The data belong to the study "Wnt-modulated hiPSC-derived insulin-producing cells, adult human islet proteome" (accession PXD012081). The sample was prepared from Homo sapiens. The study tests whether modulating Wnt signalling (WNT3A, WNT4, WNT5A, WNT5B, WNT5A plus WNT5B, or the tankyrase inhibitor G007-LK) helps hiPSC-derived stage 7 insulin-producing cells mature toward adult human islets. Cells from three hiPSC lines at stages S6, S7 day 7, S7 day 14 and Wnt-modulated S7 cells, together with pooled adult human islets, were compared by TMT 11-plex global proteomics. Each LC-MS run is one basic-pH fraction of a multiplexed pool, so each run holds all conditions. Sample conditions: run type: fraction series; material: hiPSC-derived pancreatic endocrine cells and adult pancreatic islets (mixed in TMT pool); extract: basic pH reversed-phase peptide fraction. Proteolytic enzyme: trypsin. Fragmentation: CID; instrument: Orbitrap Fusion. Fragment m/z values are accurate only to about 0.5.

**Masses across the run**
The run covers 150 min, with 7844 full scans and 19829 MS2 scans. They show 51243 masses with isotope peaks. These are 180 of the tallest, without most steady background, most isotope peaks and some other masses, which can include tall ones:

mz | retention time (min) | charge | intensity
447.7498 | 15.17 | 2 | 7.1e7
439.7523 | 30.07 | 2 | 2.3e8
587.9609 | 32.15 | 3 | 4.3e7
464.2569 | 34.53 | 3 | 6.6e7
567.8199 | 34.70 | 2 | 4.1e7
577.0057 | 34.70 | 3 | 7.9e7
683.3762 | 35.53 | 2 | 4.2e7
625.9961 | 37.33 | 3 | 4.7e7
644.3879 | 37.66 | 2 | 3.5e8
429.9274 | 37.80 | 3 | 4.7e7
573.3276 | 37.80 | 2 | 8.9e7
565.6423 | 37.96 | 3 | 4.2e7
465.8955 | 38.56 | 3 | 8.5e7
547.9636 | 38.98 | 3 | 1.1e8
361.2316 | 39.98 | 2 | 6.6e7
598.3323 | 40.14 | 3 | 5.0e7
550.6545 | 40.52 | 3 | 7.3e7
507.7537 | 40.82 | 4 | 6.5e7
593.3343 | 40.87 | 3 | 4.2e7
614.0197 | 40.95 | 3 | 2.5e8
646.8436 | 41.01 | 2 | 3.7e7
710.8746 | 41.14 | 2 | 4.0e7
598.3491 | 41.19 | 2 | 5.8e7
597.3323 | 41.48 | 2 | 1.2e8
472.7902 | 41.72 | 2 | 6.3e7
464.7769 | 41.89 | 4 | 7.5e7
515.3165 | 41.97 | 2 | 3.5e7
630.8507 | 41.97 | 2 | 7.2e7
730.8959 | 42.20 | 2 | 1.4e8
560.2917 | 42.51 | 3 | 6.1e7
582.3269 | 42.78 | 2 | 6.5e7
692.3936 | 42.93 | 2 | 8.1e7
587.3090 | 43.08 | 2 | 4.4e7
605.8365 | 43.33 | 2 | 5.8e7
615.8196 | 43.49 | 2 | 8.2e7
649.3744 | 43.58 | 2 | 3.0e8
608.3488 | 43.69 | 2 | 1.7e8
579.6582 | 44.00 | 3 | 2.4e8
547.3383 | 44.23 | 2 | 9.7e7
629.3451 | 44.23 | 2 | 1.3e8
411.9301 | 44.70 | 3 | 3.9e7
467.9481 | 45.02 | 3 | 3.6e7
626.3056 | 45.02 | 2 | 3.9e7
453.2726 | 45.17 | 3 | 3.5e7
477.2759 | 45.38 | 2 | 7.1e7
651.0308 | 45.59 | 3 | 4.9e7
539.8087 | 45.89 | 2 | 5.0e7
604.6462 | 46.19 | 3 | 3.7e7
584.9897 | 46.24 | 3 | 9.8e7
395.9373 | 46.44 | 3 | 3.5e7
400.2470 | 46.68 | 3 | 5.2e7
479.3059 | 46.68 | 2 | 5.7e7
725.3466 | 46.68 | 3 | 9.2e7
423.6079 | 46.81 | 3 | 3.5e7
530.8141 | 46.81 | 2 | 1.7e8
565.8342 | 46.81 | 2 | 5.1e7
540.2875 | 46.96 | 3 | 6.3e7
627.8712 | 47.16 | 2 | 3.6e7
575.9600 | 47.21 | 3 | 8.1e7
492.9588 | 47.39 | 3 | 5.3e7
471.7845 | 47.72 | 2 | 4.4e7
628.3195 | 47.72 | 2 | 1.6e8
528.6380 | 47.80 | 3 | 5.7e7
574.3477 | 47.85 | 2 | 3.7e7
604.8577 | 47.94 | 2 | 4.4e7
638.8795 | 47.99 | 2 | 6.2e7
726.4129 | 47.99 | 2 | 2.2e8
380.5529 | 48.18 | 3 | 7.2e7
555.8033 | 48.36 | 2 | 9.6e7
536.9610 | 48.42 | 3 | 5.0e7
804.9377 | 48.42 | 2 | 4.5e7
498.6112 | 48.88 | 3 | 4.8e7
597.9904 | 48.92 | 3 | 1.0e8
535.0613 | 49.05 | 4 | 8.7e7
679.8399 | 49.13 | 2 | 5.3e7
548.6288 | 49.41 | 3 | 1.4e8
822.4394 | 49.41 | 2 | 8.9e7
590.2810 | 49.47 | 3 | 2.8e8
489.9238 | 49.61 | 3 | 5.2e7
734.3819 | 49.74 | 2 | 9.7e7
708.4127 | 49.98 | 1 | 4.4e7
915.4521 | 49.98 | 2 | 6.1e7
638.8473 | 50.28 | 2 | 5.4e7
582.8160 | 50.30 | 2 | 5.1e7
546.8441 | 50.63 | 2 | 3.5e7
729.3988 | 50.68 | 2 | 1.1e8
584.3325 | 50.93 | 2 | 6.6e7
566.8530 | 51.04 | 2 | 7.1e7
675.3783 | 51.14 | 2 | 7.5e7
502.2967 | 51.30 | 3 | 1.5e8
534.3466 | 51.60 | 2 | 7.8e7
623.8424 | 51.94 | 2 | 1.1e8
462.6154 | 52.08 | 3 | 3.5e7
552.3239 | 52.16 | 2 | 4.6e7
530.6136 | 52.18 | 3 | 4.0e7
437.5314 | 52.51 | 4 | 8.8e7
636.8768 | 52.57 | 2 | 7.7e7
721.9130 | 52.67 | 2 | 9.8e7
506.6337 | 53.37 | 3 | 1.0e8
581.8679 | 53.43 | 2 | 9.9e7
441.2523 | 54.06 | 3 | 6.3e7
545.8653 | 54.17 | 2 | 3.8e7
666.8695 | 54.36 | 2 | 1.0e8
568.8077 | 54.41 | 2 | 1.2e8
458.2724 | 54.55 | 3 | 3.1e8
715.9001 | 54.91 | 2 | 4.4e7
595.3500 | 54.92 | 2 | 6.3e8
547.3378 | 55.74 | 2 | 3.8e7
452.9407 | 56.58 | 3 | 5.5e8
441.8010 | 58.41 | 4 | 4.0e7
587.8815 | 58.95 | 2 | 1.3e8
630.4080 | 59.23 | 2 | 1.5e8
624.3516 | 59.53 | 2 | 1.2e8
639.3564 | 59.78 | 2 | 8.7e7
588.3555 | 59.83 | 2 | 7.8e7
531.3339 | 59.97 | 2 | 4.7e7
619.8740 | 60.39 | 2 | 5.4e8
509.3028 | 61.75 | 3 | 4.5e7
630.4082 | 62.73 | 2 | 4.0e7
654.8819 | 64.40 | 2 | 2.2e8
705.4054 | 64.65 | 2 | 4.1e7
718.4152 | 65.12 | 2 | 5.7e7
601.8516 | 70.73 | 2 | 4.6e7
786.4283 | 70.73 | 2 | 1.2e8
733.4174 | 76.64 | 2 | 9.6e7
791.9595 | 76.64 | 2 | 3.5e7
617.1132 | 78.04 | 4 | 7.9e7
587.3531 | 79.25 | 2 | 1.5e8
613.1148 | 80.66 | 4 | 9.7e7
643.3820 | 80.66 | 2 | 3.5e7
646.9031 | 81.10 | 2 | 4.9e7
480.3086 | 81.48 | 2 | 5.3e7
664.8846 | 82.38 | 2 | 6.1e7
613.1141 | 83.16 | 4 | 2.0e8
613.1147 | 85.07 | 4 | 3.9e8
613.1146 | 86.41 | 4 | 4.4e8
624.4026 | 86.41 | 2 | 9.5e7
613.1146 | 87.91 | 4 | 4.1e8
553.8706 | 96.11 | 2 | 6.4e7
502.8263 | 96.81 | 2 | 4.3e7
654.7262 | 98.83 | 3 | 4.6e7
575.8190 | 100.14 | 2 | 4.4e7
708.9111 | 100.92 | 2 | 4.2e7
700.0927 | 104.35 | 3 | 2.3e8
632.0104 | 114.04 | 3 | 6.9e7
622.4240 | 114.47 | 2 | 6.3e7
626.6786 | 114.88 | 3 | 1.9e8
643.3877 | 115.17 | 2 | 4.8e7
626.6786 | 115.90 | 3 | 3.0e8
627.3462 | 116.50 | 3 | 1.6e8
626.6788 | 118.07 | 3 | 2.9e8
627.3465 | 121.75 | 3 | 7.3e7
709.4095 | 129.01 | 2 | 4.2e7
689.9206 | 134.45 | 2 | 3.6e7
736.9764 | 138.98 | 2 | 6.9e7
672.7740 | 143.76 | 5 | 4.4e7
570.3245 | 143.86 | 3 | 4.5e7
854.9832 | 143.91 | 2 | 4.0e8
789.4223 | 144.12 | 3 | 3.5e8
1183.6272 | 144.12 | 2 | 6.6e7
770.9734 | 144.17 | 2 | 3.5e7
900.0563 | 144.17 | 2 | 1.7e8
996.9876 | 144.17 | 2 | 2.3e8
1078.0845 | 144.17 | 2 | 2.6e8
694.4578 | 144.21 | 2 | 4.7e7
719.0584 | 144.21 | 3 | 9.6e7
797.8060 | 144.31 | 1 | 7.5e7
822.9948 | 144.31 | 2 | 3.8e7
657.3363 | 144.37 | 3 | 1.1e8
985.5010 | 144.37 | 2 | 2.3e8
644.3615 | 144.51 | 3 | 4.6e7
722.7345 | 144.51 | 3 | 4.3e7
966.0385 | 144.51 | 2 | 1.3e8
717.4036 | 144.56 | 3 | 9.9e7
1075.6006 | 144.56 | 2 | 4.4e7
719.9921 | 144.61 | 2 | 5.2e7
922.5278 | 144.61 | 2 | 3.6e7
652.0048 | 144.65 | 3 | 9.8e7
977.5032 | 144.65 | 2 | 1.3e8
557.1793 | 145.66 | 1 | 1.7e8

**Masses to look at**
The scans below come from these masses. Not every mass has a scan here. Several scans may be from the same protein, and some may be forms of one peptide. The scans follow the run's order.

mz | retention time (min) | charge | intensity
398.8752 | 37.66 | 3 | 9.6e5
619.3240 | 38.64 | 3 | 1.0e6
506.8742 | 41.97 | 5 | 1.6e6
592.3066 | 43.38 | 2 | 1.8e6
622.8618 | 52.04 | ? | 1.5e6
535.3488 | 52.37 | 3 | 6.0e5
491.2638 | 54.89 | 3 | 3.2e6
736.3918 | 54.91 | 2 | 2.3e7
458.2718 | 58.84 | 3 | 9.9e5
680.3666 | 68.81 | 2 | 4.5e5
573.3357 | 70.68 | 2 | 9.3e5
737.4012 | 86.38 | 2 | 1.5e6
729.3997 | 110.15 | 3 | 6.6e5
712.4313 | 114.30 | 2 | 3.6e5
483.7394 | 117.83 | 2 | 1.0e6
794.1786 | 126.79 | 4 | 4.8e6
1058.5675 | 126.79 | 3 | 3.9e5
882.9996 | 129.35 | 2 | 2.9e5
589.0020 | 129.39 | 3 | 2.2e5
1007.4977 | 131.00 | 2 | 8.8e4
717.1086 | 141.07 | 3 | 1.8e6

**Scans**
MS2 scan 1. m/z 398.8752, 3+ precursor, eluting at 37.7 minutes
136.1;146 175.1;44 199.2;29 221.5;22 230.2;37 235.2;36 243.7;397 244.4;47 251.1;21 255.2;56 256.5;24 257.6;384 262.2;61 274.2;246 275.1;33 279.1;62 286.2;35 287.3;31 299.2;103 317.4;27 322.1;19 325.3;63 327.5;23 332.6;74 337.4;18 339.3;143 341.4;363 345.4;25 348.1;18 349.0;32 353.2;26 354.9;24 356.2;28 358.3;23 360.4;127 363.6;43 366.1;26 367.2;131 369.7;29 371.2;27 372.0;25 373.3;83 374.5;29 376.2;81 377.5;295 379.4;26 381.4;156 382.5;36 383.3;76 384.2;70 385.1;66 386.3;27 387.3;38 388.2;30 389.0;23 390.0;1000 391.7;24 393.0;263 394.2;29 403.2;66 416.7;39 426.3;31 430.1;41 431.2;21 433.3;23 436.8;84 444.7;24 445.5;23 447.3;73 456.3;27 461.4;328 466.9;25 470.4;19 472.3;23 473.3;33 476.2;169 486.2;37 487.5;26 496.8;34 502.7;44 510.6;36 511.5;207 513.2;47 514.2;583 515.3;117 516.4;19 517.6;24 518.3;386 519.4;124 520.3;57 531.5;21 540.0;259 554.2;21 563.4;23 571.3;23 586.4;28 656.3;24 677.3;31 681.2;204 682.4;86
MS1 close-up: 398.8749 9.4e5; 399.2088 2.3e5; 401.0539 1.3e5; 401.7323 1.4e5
Annotated peaks:
ion	m/z
y1	175.1
y2	274.2
y3	403.2
y4	518.3
y5	681.2
y5²⁺	341.4
b2	514.2
b2²⁺	257.6
b3	677.3
b3²⁺	339.3
b5²⁺	461.4
precursor-H2O³⁺	393.0
immonium Y	136.1
b2 iso1	515.3
y4 iso1	519.4
Proposed peptide: (tmt)-FHYDEVR
Confidence: near certain

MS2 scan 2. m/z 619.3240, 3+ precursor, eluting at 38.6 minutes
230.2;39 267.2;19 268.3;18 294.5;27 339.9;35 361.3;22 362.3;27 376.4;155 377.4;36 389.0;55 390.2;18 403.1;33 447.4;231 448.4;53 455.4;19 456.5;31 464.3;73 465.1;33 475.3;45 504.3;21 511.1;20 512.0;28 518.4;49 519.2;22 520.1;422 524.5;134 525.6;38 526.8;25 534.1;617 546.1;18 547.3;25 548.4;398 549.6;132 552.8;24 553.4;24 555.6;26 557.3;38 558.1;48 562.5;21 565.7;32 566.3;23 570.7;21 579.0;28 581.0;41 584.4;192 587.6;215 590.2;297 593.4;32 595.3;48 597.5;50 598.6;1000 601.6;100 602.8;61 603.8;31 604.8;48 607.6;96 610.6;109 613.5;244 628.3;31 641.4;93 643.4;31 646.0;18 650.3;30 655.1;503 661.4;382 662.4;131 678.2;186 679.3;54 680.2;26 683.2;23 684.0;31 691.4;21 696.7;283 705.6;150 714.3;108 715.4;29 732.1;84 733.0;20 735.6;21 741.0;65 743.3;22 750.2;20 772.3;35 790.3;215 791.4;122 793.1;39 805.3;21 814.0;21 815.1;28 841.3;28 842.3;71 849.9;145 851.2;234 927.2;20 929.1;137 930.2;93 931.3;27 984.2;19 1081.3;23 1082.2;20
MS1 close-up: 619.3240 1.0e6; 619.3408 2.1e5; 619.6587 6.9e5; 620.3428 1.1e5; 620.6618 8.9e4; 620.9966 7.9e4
Annotated peaks:
ion	m/z
y1	376.4
y2	447.4
y3	548.4
y4	661.4
y5	790.3
y6²⁺	464.3
y9²⁺	590.2
b2	518.4
b3	678.2
b7²⁺	534.1
b8²⁺	598.6
b9²⁺	655.1
b10²⁺	705.6
b11-H2O²⁺	732.1
a3	650.3
precursor-H2O³⁺	613.5
y1 iso1	377.4
y2 iso1	448.4
b2 iso1	519.2
y3 iso1	549.6
y4 iso1	662.4
b3 iso1	679.3
y5 iso1	791.4
Proposed peptide: (tmt)-C(cam)QC(cam)PPGHELTAK(tmt)
Confidence: near certain

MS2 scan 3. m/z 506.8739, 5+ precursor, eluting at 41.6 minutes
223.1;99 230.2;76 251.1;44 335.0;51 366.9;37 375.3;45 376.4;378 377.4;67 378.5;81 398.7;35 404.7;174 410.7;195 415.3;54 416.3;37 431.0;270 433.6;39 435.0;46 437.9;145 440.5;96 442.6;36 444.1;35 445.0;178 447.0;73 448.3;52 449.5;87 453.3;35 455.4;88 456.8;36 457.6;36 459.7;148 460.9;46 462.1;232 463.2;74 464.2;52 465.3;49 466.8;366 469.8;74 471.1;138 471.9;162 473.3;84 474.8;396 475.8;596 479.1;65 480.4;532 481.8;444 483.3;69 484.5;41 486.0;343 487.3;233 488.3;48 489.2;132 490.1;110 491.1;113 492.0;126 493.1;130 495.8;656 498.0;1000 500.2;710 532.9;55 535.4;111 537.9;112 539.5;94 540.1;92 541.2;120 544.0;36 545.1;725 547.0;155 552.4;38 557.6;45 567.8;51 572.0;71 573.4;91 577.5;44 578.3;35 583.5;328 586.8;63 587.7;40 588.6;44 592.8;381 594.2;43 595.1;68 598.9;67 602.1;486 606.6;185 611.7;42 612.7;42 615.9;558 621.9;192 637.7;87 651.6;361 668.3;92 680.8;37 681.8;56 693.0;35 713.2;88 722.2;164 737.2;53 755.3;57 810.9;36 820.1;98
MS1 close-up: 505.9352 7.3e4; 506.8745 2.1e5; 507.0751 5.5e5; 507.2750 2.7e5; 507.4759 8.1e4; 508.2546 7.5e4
Annotated peaks:
ion	m/z
y1	376.4
y3	668.3
y11²⁺	722.2
y11³⁺	481.8
b2	487.3
b6²⁺	431.0
b8²⁺	545.1
b9²⁺	573.4
b10²⁺	602.1
b11²⁺	651.6
b14²⁺	820.1
b7²⁺ or b12³⁺	480.4
y7²⁺ or b14³⁺	547.0
b15³⁺ or b10-H2O²⁺	592.8
y1 iso1	377.4
Proposed peptide: (tmt)-RTSSAQVEGGVHSLHSYEK(tmt)
Confidence: very likely

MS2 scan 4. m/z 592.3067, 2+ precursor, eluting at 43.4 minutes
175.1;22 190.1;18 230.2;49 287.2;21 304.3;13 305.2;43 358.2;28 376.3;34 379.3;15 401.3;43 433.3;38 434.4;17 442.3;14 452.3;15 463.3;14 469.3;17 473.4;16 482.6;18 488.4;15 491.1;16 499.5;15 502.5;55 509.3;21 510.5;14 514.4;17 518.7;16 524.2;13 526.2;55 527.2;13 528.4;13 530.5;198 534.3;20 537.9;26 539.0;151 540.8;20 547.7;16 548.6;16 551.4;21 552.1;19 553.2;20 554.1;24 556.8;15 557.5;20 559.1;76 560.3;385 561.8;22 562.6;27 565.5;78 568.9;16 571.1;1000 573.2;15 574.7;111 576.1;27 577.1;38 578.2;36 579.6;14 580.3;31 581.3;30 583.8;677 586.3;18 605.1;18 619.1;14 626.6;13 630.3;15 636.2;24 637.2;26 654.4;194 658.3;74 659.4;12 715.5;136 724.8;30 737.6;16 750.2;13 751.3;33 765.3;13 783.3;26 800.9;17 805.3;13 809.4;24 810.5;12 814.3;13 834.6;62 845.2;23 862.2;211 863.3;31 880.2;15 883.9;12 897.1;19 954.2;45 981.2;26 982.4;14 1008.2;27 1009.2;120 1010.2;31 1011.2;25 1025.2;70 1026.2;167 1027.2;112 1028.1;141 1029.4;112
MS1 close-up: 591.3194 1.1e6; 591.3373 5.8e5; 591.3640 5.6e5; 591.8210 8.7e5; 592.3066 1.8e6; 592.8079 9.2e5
Annotated peaks:
ion	m/z
y1	175.1
y4	526.2
y5	654.4
y6	783.3
b1	287.2
b2	401.3
b3	530.5
b4	658.3
b5	715.5
b6	862.2
y2-NH3	305.2
y4-NH3	509.3
precursor-H2O²⁺	583.8
y4 iso1	527.2
b4 iso1	659.4
b6 iso1	863.3
Proposed peptide: (tmt)-GNEQGFFR
Confidence: near certain

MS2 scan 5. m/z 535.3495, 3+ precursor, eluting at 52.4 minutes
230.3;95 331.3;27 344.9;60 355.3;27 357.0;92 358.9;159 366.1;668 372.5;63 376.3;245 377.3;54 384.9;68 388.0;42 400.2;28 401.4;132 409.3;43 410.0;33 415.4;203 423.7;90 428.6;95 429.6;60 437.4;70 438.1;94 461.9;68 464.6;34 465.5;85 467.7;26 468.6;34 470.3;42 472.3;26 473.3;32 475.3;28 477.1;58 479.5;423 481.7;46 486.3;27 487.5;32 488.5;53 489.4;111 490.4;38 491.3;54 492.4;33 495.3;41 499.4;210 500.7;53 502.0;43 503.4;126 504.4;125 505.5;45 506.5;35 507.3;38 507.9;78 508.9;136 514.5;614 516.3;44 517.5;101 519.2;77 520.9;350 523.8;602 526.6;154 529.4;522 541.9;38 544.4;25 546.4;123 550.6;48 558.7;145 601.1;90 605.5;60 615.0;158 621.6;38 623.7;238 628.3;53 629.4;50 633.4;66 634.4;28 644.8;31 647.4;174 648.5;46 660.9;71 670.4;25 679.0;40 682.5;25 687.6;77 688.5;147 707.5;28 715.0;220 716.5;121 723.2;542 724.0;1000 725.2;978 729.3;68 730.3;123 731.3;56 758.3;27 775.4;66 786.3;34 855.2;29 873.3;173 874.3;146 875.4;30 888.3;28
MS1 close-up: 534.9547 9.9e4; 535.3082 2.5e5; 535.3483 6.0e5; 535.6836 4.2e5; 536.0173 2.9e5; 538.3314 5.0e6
Annotated peaks:
ion	m/z
y1	376.3
y2	489.4
y3	546.4
y4	647.4
y5	775.4
y7²⁺	623.7
b2	716.5
b3²⁺	415.4
b4²⁺	479.5
b6²⁺	558.7
b7²⁺	615.0
b5-H2O²⁺	520.9
a2	688.5
precursor-H2O³⁺	529.4
y1 iso1	377.3
y2 iso1	490.4
y4 iso1	648.5
Proposed peptide: (tmt)-EK(tmt)IQTGLK(tmt)
Confidence: near certain

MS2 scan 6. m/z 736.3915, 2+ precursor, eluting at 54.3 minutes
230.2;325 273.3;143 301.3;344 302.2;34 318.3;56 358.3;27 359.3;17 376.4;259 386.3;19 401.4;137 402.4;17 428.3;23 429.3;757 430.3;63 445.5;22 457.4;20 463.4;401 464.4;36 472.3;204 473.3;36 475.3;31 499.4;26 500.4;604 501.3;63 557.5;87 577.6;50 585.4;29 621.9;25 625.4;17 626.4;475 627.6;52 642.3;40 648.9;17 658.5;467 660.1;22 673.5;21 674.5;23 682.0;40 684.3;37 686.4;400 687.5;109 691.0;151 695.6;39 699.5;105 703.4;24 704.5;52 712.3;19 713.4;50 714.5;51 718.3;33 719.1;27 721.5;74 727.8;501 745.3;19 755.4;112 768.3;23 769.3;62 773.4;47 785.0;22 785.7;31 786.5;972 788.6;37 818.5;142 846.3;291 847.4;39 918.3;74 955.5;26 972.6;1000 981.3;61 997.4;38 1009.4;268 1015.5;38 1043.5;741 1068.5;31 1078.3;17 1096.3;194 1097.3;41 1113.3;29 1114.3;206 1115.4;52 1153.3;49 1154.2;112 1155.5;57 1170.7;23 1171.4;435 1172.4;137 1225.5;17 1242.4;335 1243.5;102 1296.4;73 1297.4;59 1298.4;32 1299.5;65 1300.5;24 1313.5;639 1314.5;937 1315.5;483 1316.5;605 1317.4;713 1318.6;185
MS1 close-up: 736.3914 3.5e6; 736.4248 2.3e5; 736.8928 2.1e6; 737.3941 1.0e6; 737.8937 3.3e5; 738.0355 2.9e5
Annotated peaks:
ion	m/z
y1	376.4
y2	463.4
y3	626.4
y4	786.5
y5	972.6
y6	1043.5
y7	1171.4
b1	301.3
b2	429.3
b3	500.4
b4	686.4
b5	846.3
b6	1009.4
y1-H2O	358.3
y5-NH3	955.5
a1	273.3
a2	401.4
a3	472.3
a5	818.5
precursor-H2O²⁺	727.8
b2 iso1	430.3
y2 iso1	464.4
b3 iso1	501.3
y3 iso1	627.6
b4 iso1	687.5
b5 iso1	847.4
y7 iso1	1172.4
Proposed peptide: (tmt)-AQAWC(cam)YSK(tmt)
Confidence: near certain

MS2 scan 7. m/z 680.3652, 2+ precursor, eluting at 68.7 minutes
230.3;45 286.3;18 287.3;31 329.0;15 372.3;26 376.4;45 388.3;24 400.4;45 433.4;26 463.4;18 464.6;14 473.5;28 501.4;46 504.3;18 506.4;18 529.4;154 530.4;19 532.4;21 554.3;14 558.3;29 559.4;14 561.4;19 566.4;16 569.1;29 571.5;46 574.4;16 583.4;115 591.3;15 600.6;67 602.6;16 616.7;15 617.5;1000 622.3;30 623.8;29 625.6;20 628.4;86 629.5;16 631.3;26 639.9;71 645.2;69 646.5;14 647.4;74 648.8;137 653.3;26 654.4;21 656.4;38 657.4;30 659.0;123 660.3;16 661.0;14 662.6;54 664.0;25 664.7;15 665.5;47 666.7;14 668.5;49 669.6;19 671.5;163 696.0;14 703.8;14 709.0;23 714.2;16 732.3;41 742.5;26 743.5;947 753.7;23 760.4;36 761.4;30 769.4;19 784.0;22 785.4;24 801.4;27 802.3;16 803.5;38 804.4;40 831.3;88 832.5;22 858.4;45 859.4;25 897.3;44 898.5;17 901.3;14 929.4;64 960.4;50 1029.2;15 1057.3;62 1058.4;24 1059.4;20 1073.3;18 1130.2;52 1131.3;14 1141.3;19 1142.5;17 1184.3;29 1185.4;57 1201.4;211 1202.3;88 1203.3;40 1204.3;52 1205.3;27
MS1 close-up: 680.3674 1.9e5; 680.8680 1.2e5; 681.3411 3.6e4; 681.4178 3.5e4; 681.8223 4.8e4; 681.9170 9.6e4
Annotated peaks:
ion	m/z
y4	617.5
y5	732.3
y6	831.3
y7	960.4
b1	287.3
b2	400.4
b3	529.4
b4	628.4
b5	743.5
b6	929.4
a2	372.3
a3	501.4
precursor-H2O²⁺	671.5
b3 iso1	530.4
b4 iso1	629.5
Proposed peptide: (tmt)-GLEVDWQQR
Confidence: near certain

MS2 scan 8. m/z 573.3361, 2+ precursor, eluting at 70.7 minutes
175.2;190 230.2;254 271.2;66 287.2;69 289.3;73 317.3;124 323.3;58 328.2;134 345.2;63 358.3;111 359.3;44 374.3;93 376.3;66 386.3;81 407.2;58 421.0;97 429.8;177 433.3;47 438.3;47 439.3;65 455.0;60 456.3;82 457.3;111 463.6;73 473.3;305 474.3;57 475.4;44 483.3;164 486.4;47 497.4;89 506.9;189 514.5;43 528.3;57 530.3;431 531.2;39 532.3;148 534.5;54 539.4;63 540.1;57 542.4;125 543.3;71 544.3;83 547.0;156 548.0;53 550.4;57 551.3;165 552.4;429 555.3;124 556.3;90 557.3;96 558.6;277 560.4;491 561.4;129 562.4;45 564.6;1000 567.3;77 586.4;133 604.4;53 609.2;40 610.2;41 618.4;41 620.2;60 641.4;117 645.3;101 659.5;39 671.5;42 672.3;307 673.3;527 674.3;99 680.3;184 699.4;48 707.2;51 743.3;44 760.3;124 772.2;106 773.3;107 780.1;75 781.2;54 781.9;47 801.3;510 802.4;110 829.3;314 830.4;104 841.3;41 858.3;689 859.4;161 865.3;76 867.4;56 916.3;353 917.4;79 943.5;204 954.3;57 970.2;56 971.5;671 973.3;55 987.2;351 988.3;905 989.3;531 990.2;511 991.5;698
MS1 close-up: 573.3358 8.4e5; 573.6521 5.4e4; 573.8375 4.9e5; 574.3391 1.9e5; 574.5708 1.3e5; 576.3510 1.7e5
Annotated peaks:
ion	m/z
y1	175.2
y3	345.2
y4	473.3
y5	586.4
y6	772.2
y7	829.3
b1	317.3
b2	374.3
b3	560.4
b4	673.3
b5	801.3
b6	858.3
b7	971.5
y2-NH3	271.2
y3-NH3	328.2
b3-H2O	542.4
b6-NH3	841.3
a1	289.3
a3	532.3
precursor-H2O²⁺	564.6
y4 iso1	474.3
b3 iso1	561.4
b4 iso1	674.3
b5 iso1	802.4
y7 iso1	830.4
b6 iso1	859.4
Proposed peptide: (tmt)-SGWIQGLR
Confidence: near certain

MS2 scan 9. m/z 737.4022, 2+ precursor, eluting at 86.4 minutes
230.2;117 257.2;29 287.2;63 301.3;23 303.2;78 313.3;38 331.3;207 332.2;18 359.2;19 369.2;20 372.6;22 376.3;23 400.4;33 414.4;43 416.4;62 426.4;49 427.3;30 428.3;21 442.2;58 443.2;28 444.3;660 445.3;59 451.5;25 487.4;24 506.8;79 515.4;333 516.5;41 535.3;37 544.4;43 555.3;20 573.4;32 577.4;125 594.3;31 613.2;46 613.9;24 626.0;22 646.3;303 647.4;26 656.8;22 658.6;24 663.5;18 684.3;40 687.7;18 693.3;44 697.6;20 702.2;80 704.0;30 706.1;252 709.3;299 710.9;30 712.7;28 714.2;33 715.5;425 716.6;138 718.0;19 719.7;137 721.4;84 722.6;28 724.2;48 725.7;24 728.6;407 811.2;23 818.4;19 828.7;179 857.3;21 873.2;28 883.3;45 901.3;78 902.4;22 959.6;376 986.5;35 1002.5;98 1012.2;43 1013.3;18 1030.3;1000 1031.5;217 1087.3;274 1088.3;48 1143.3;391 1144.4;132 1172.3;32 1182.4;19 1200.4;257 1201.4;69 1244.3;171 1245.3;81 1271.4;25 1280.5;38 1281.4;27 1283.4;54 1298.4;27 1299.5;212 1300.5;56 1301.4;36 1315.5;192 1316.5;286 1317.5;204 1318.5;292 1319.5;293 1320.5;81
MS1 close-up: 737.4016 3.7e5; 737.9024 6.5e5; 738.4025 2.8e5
Annotated peaks:
ion	m/z
y2	331.3
y3	444.3
y4	573.4
y5	702.2
y7	959.6
b2	515.4
b6	1030.3
y2-H2O	313.3
y3-H2O	426.4
y4-H2O	555.3
a2	487.4
a6	1002.5
precursor-H2O²⁺	728.6
y3 iso1	445.3
b2 iso1	516.5
Proposed peptide: (tmt)-REQEEELRR
Confidence: near certain

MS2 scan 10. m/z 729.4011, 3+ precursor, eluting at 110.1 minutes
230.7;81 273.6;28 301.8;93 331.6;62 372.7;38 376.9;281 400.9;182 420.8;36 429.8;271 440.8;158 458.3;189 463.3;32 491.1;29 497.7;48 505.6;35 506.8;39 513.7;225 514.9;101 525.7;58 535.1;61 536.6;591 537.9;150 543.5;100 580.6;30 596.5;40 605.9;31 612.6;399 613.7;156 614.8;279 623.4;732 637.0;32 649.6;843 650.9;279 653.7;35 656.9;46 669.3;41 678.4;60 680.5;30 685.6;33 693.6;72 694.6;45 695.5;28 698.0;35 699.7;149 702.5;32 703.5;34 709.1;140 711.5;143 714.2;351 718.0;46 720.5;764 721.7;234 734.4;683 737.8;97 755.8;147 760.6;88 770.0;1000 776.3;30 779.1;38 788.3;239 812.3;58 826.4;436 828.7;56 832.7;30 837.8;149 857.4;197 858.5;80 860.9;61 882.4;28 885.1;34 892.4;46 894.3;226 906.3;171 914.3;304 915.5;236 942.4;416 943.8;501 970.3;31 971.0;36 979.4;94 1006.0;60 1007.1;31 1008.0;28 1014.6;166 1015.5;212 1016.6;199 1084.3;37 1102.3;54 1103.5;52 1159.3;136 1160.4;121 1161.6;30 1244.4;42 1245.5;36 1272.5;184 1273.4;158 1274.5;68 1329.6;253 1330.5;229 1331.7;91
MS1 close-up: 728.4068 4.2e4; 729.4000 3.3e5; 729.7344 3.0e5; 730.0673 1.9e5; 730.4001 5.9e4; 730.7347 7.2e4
Annotated peaks:
ion	m/z
y2	536.6
y3	649.6
y4	720.5
y5	857.4
y6	914.3
y10²⁺	680.5
y11²⁺	709.1
y12²⁺	737.8
y13²⁺	788.3
y14²⁺	837.8
y15²⁺	894.3
y16²⁺	943.8
b4	612.6
b8	942.4
b11²⁺	637.0
b12	1329.6
b13²⁺	734.4
b15²⁺	826.4
b16²⁺	906.3
y4-H2O	702.5
b14-H2O²⁺	760.6
b4 iso1	613.7
y5 iso1	858.5
b12 iso1	1330.5
Proposed peptide: (tmt)-AVLVTGGDC(cam)GLGHALC(cam)K(tmt)
Confidence: near certain

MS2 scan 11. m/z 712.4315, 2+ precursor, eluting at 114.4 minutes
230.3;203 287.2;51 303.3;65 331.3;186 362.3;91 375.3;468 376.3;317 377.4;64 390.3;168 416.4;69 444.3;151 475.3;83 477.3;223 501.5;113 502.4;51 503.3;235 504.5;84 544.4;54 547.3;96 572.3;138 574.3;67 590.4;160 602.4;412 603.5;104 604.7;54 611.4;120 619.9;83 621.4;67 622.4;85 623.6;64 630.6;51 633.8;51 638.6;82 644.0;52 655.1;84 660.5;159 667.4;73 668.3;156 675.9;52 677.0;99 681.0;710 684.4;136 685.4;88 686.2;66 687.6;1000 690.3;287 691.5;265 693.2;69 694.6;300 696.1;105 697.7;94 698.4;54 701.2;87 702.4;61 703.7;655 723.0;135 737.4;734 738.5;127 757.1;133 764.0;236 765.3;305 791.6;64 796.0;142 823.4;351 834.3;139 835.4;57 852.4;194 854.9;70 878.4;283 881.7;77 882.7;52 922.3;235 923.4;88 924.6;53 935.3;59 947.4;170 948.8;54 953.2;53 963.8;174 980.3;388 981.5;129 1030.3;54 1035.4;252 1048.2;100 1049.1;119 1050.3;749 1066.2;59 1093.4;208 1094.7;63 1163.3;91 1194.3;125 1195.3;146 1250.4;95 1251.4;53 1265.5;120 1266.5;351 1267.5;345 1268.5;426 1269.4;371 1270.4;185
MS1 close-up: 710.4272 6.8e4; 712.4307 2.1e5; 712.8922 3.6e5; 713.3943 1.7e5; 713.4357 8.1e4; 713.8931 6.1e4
Annotated peaks:
ion	m/z
y2	477.3
y3	590.4
y4	737.4
y5	852.4
y7	980.3
y8	1093.4
y8²⁺	547.3
b1	331.3
b2	444.3
b3	501.5
b4	572.3
b5	687.6
b6	834.3
b7	947.4
a1	303.3
a2	416.4
precursor-H2O²⁺	703.7
b3 iso1	502.4
y4 iso1	738.5
y7 iso1	981.5
Proposed peptide: (tmt)-TIGADFLTK(tmt)
Confidence: near certain

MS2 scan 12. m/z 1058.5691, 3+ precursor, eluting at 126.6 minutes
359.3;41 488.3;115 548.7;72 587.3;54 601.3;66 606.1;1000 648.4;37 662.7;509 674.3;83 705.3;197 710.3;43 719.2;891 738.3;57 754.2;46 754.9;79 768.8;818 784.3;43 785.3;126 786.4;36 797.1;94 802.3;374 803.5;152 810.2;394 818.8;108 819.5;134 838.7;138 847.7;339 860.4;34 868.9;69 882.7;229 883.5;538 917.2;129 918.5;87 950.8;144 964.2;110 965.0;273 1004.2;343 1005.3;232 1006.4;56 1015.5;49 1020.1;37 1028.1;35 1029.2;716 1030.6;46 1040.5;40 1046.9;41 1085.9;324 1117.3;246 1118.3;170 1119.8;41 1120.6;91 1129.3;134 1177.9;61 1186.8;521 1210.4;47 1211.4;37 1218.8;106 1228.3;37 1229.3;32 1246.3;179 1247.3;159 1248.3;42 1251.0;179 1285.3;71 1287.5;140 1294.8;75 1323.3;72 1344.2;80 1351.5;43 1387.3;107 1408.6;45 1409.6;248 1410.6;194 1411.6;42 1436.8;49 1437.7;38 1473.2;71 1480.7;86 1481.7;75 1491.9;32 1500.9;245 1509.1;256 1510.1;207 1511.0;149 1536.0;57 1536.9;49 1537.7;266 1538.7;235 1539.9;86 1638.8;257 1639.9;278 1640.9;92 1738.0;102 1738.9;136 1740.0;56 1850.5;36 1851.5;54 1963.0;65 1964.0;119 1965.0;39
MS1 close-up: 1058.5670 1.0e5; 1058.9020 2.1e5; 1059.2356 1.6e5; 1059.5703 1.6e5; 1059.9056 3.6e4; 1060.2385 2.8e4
Annotated peaks:
ion	m/z
y7	587.3
y8	674.3
y9	802.3
y10	917.2
y11	1004.2
y12	1117.3
y13	1246.3
y14	1409.6
y14²⁺	705.3
y15	1480.7
y16	1537.7
y17	1638.8
y18	1738.0
y20	1964.0
y22²⁺	1218.8
y23²⁺	1287.5
y24²⁺	1344.2
b1	359.3
b2	488.3
b3	601.3
b4	738.3
b6²⁺	606.1
b7²⁺	662.7
b8	1436.8
b8²⁺	719.2
b9	1536.0
b10²⁺	818.8
b11²⁺	847.7
b12²⁺	883.5
b13²⁺	965.0
b14²⁺	1029.2
b15²⁺	1085.9
b16²⁺	1129.3
b17²⁺	1186.8
b18²⁺	1251.0
y9-H2O	784.3
y9-NH3	785.3
y18-H2O²⁺	860.4
b14-H2O²⁺	1020.1
b19-H2O²⁺	1285.3
b16-NH3²⁺ or b16-H2O²⁺	1120.6
y9-NH3 iso1	786.4
y9 iso1	803.5
y11 iso1	1005.3
y12 iso1	1118.3
y13 iso1	1247.3
y14 iso1	1410.6
b8 iso1	1437.7
y15 iso1	1481.7
b9 iso1	1536.9
y16 iso1	1538.7
y17 iso1	1639.9
y20 iso1	1965.0
Proposed peptide: (tmt)-EEIHK(tmt)DLLVTGAYEISDQSGGAGGLR
Confidence: near certain

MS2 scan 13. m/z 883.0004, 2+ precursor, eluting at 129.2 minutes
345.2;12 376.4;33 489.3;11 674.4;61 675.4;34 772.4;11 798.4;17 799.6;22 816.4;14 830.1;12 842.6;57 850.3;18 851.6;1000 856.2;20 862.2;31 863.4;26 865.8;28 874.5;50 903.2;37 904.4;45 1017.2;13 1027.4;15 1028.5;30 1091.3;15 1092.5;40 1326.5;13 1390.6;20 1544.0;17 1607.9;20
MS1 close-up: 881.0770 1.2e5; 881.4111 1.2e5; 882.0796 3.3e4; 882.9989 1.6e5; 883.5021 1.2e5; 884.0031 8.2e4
Annotated peaks:
ion	m/z
y5	862.2
b6	903.2
Proposed peptide: (tmt)-DTLDNDIM(ox)LIK(tmt)
Confidence: very likely

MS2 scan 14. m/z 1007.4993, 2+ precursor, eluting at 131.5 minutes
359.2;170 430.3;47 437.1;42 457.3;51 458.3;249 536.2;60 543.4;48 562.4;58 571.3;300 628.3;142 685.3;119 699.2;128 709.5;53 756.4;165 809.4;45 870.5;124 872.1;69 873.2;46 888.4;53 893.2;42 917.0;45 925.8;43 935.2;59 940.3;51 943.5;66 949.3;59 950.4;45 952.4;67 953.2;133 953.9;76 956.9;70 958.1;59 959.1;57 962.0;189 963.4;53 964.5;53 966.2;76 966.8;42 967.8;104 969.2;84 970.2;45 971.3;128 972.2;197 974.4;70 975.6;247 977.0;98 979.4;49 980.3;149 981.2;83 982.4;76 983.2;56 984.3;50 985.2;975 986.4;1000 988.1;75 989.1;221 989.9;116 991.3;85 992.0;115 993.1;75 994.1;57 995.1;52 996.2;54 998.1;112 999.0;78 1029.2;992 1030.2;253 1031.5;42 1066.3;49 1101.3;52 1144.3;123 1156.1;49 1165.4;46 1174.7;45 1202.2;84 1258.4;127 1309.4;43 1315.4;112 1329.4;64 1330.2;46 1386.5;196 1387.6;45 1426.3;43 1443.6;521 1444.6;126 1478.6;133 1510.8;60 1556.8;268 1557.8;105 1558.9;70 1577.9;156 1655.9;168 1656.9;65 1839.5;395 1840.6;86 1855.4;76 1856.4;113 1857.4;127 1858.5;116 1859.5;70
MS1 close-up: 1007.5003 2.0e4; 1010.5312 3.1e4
Annotated peaks:
ion	m/z
y3	437.1
y4	536.2
y5	699.2
y7	972.2
y8	1029.2
y9	1144.3
y10	1258.4
y11	1329.4
y12	1386.5
y13	1443.6
y14	1556.8
y15	1655.9
b1	359.2
b2	458.3
b3	571.3
b4	628.3
b5	685.3
b6	756.4
b7	870.5
b8	985.2
b10	1202.2
b11	1315.4
b12	1478.6
b13	1577.9
b15	1839.5
a2	430.3
a3	543.4
y8 iso1	1030.2
y11 iso1	1330.2
y12 iso1	1387.6
y13 iso1	1444.6
y14 iso1	1557.8
y15 iso1	1656.9
b15 iso1	1840.6
Proposed peptide: (tmt)-EVLGGANDGC(cam)LYVFDR
Confidence: near certain

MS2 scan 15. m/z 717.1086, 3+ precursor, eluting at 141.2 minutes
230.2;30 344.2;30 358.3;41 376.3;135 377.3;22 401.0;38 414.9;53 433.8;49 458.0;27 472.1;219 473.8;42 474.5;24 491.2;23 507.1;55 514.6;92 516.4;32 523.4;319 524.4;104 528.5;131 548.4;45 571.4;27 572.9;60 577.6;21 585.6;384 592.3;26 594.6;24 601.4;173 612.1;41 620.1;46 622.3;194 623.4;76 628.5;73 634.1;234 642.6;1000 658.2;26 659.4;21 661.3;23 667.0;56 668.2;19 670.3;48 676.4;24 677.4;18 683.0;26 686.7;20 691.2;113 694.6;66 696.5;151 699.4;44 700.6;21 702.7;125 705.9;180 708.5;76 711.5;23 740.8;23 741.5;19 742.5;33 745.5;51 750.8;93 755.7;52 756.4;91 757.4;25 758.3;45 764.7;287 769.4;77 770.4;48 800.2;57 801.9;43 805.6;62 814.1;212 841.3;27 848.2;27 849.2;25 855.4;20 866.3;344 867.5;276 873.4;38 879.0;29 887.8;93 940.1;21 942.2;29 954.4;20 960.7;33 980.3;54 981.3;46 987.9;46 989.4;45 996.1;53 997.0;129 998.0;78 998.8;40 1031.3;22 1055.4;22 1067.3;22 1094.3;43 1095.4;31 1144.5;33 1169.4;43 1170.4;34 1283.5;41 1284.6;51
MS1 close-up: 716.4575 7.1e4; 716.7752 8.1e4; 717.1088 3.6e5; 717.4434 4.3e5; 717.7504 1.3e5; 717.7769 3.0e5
Annotated peaks:
ion	m/z
y1	376.3
y2	523.4
y3	622.3
y4	769.4
y5	866.3
b4²⁺	472.1
b5²⁺	528.5
b6²⁺	585.6
b7²⁺	642.6
b8²⁺	691.2
b9²⁺	764.7
b10²⁺	814.1
b11²⁺	887.8
y1 iso1	377.3
y2 iso1	524.4
y3 iso1	623.4
y4 iso1	770.4
Proposed peptide: (tmt)-K(tmt)QININNPFVFK(tmt)
Confidence: near certain

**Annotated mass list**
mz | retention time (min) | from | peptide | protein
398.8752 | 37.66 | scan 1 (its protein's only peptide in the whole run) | (tmt)-FHYDEVR | GAL3ST1 (rests on one peptide)
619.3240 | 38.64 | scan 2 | (tmt)-C(cam)QC(cam)PPGHELTAK(tmt) | FBN3
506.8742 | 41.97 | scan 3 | (tmt)-RTSSAQVEGGVHSLHSYEK(tmt) | IMPDH2
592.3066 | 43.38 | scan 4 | (tmt)-GNEQGFFR | FBN3
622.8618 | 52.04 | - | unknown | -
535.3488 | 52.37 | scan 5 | (tmt)-EK(tmt)IQTGLK(tmt) | IQGAP1
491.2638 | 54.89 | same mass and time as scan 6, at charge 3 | (tmt)-AQAWC(cam)YSK(tmt) | RAB7A
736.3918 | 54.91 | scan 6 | (tmt)-AQAWC(cam)YSK(tmt) | RAB7A
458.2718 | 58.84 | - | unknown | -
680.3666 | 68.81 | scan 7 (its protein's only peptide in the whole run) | (tmt)-GLEVDWQQR | LMF2 (rests on one peptide)
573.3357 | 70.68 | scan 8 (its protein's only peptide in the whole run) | (tmt)-SGWIQGLR | BRAT1 (rests on one peptide)
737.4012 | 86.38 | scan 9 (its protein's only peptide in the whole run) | (tmt)-REQEEELRR | HDGFL2 (rests on one peptide)
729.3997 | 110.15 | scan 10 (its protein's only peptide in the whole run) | (tmt)-AVLVTGGDC(cam)GLGHALC(cam)K(tmt) | HSD17B2 (rests on one peptide)
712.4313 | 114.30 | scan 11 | (tmt)-TIGADFLTK(tmt) | RAB7A
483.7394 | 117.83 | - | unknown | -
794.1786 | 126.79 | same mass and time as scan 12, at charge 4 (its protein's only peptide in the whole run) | (tmt)-EEIHK(tmt)DLLVTGAYEISDQSGGAGGLR | TMED10 (rests on one peptide)
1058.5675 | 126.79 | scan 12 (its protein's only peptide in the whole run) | (tmt)-EEIHK(tmt)DLLVTGAYEISDQSGGAGGLR | TMED10 (rests on one peptide)
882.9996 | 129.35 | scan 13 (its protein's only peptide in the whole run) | (tmt)-DTLDNDIM(ox)LIK(tmt) | PRSS3 (rests on one peptide)
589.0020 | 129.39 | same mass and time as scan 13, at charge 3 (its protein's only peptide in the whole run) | (tmt)-DTLDNDIM(ox)LIK(tmt) | PRSS3 (rests on one peptide)
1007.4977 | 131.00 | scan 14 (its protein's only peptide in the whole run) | (tmt)-EVLGGANDGC(cam)LYVFDR | DCAF11 (rests on one peptide)
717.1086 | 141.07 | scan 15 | (tmt)-K(tmt)QININNPFVFK(tmt) | CPSF3

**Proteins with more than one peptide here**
- Scans 2 and 4: 2 peptides of Fibrillin-3 (FBN3, Q75N90). These scans cover residues 1096-1107 and 2744-2751 of its 2809 residues.
- Scans 6 and 11: 2 peptides of Ras-related protein Rab-7a (RAB7A, P51149). These scans cover residues 40-48 and 139-146 of its 207 residues.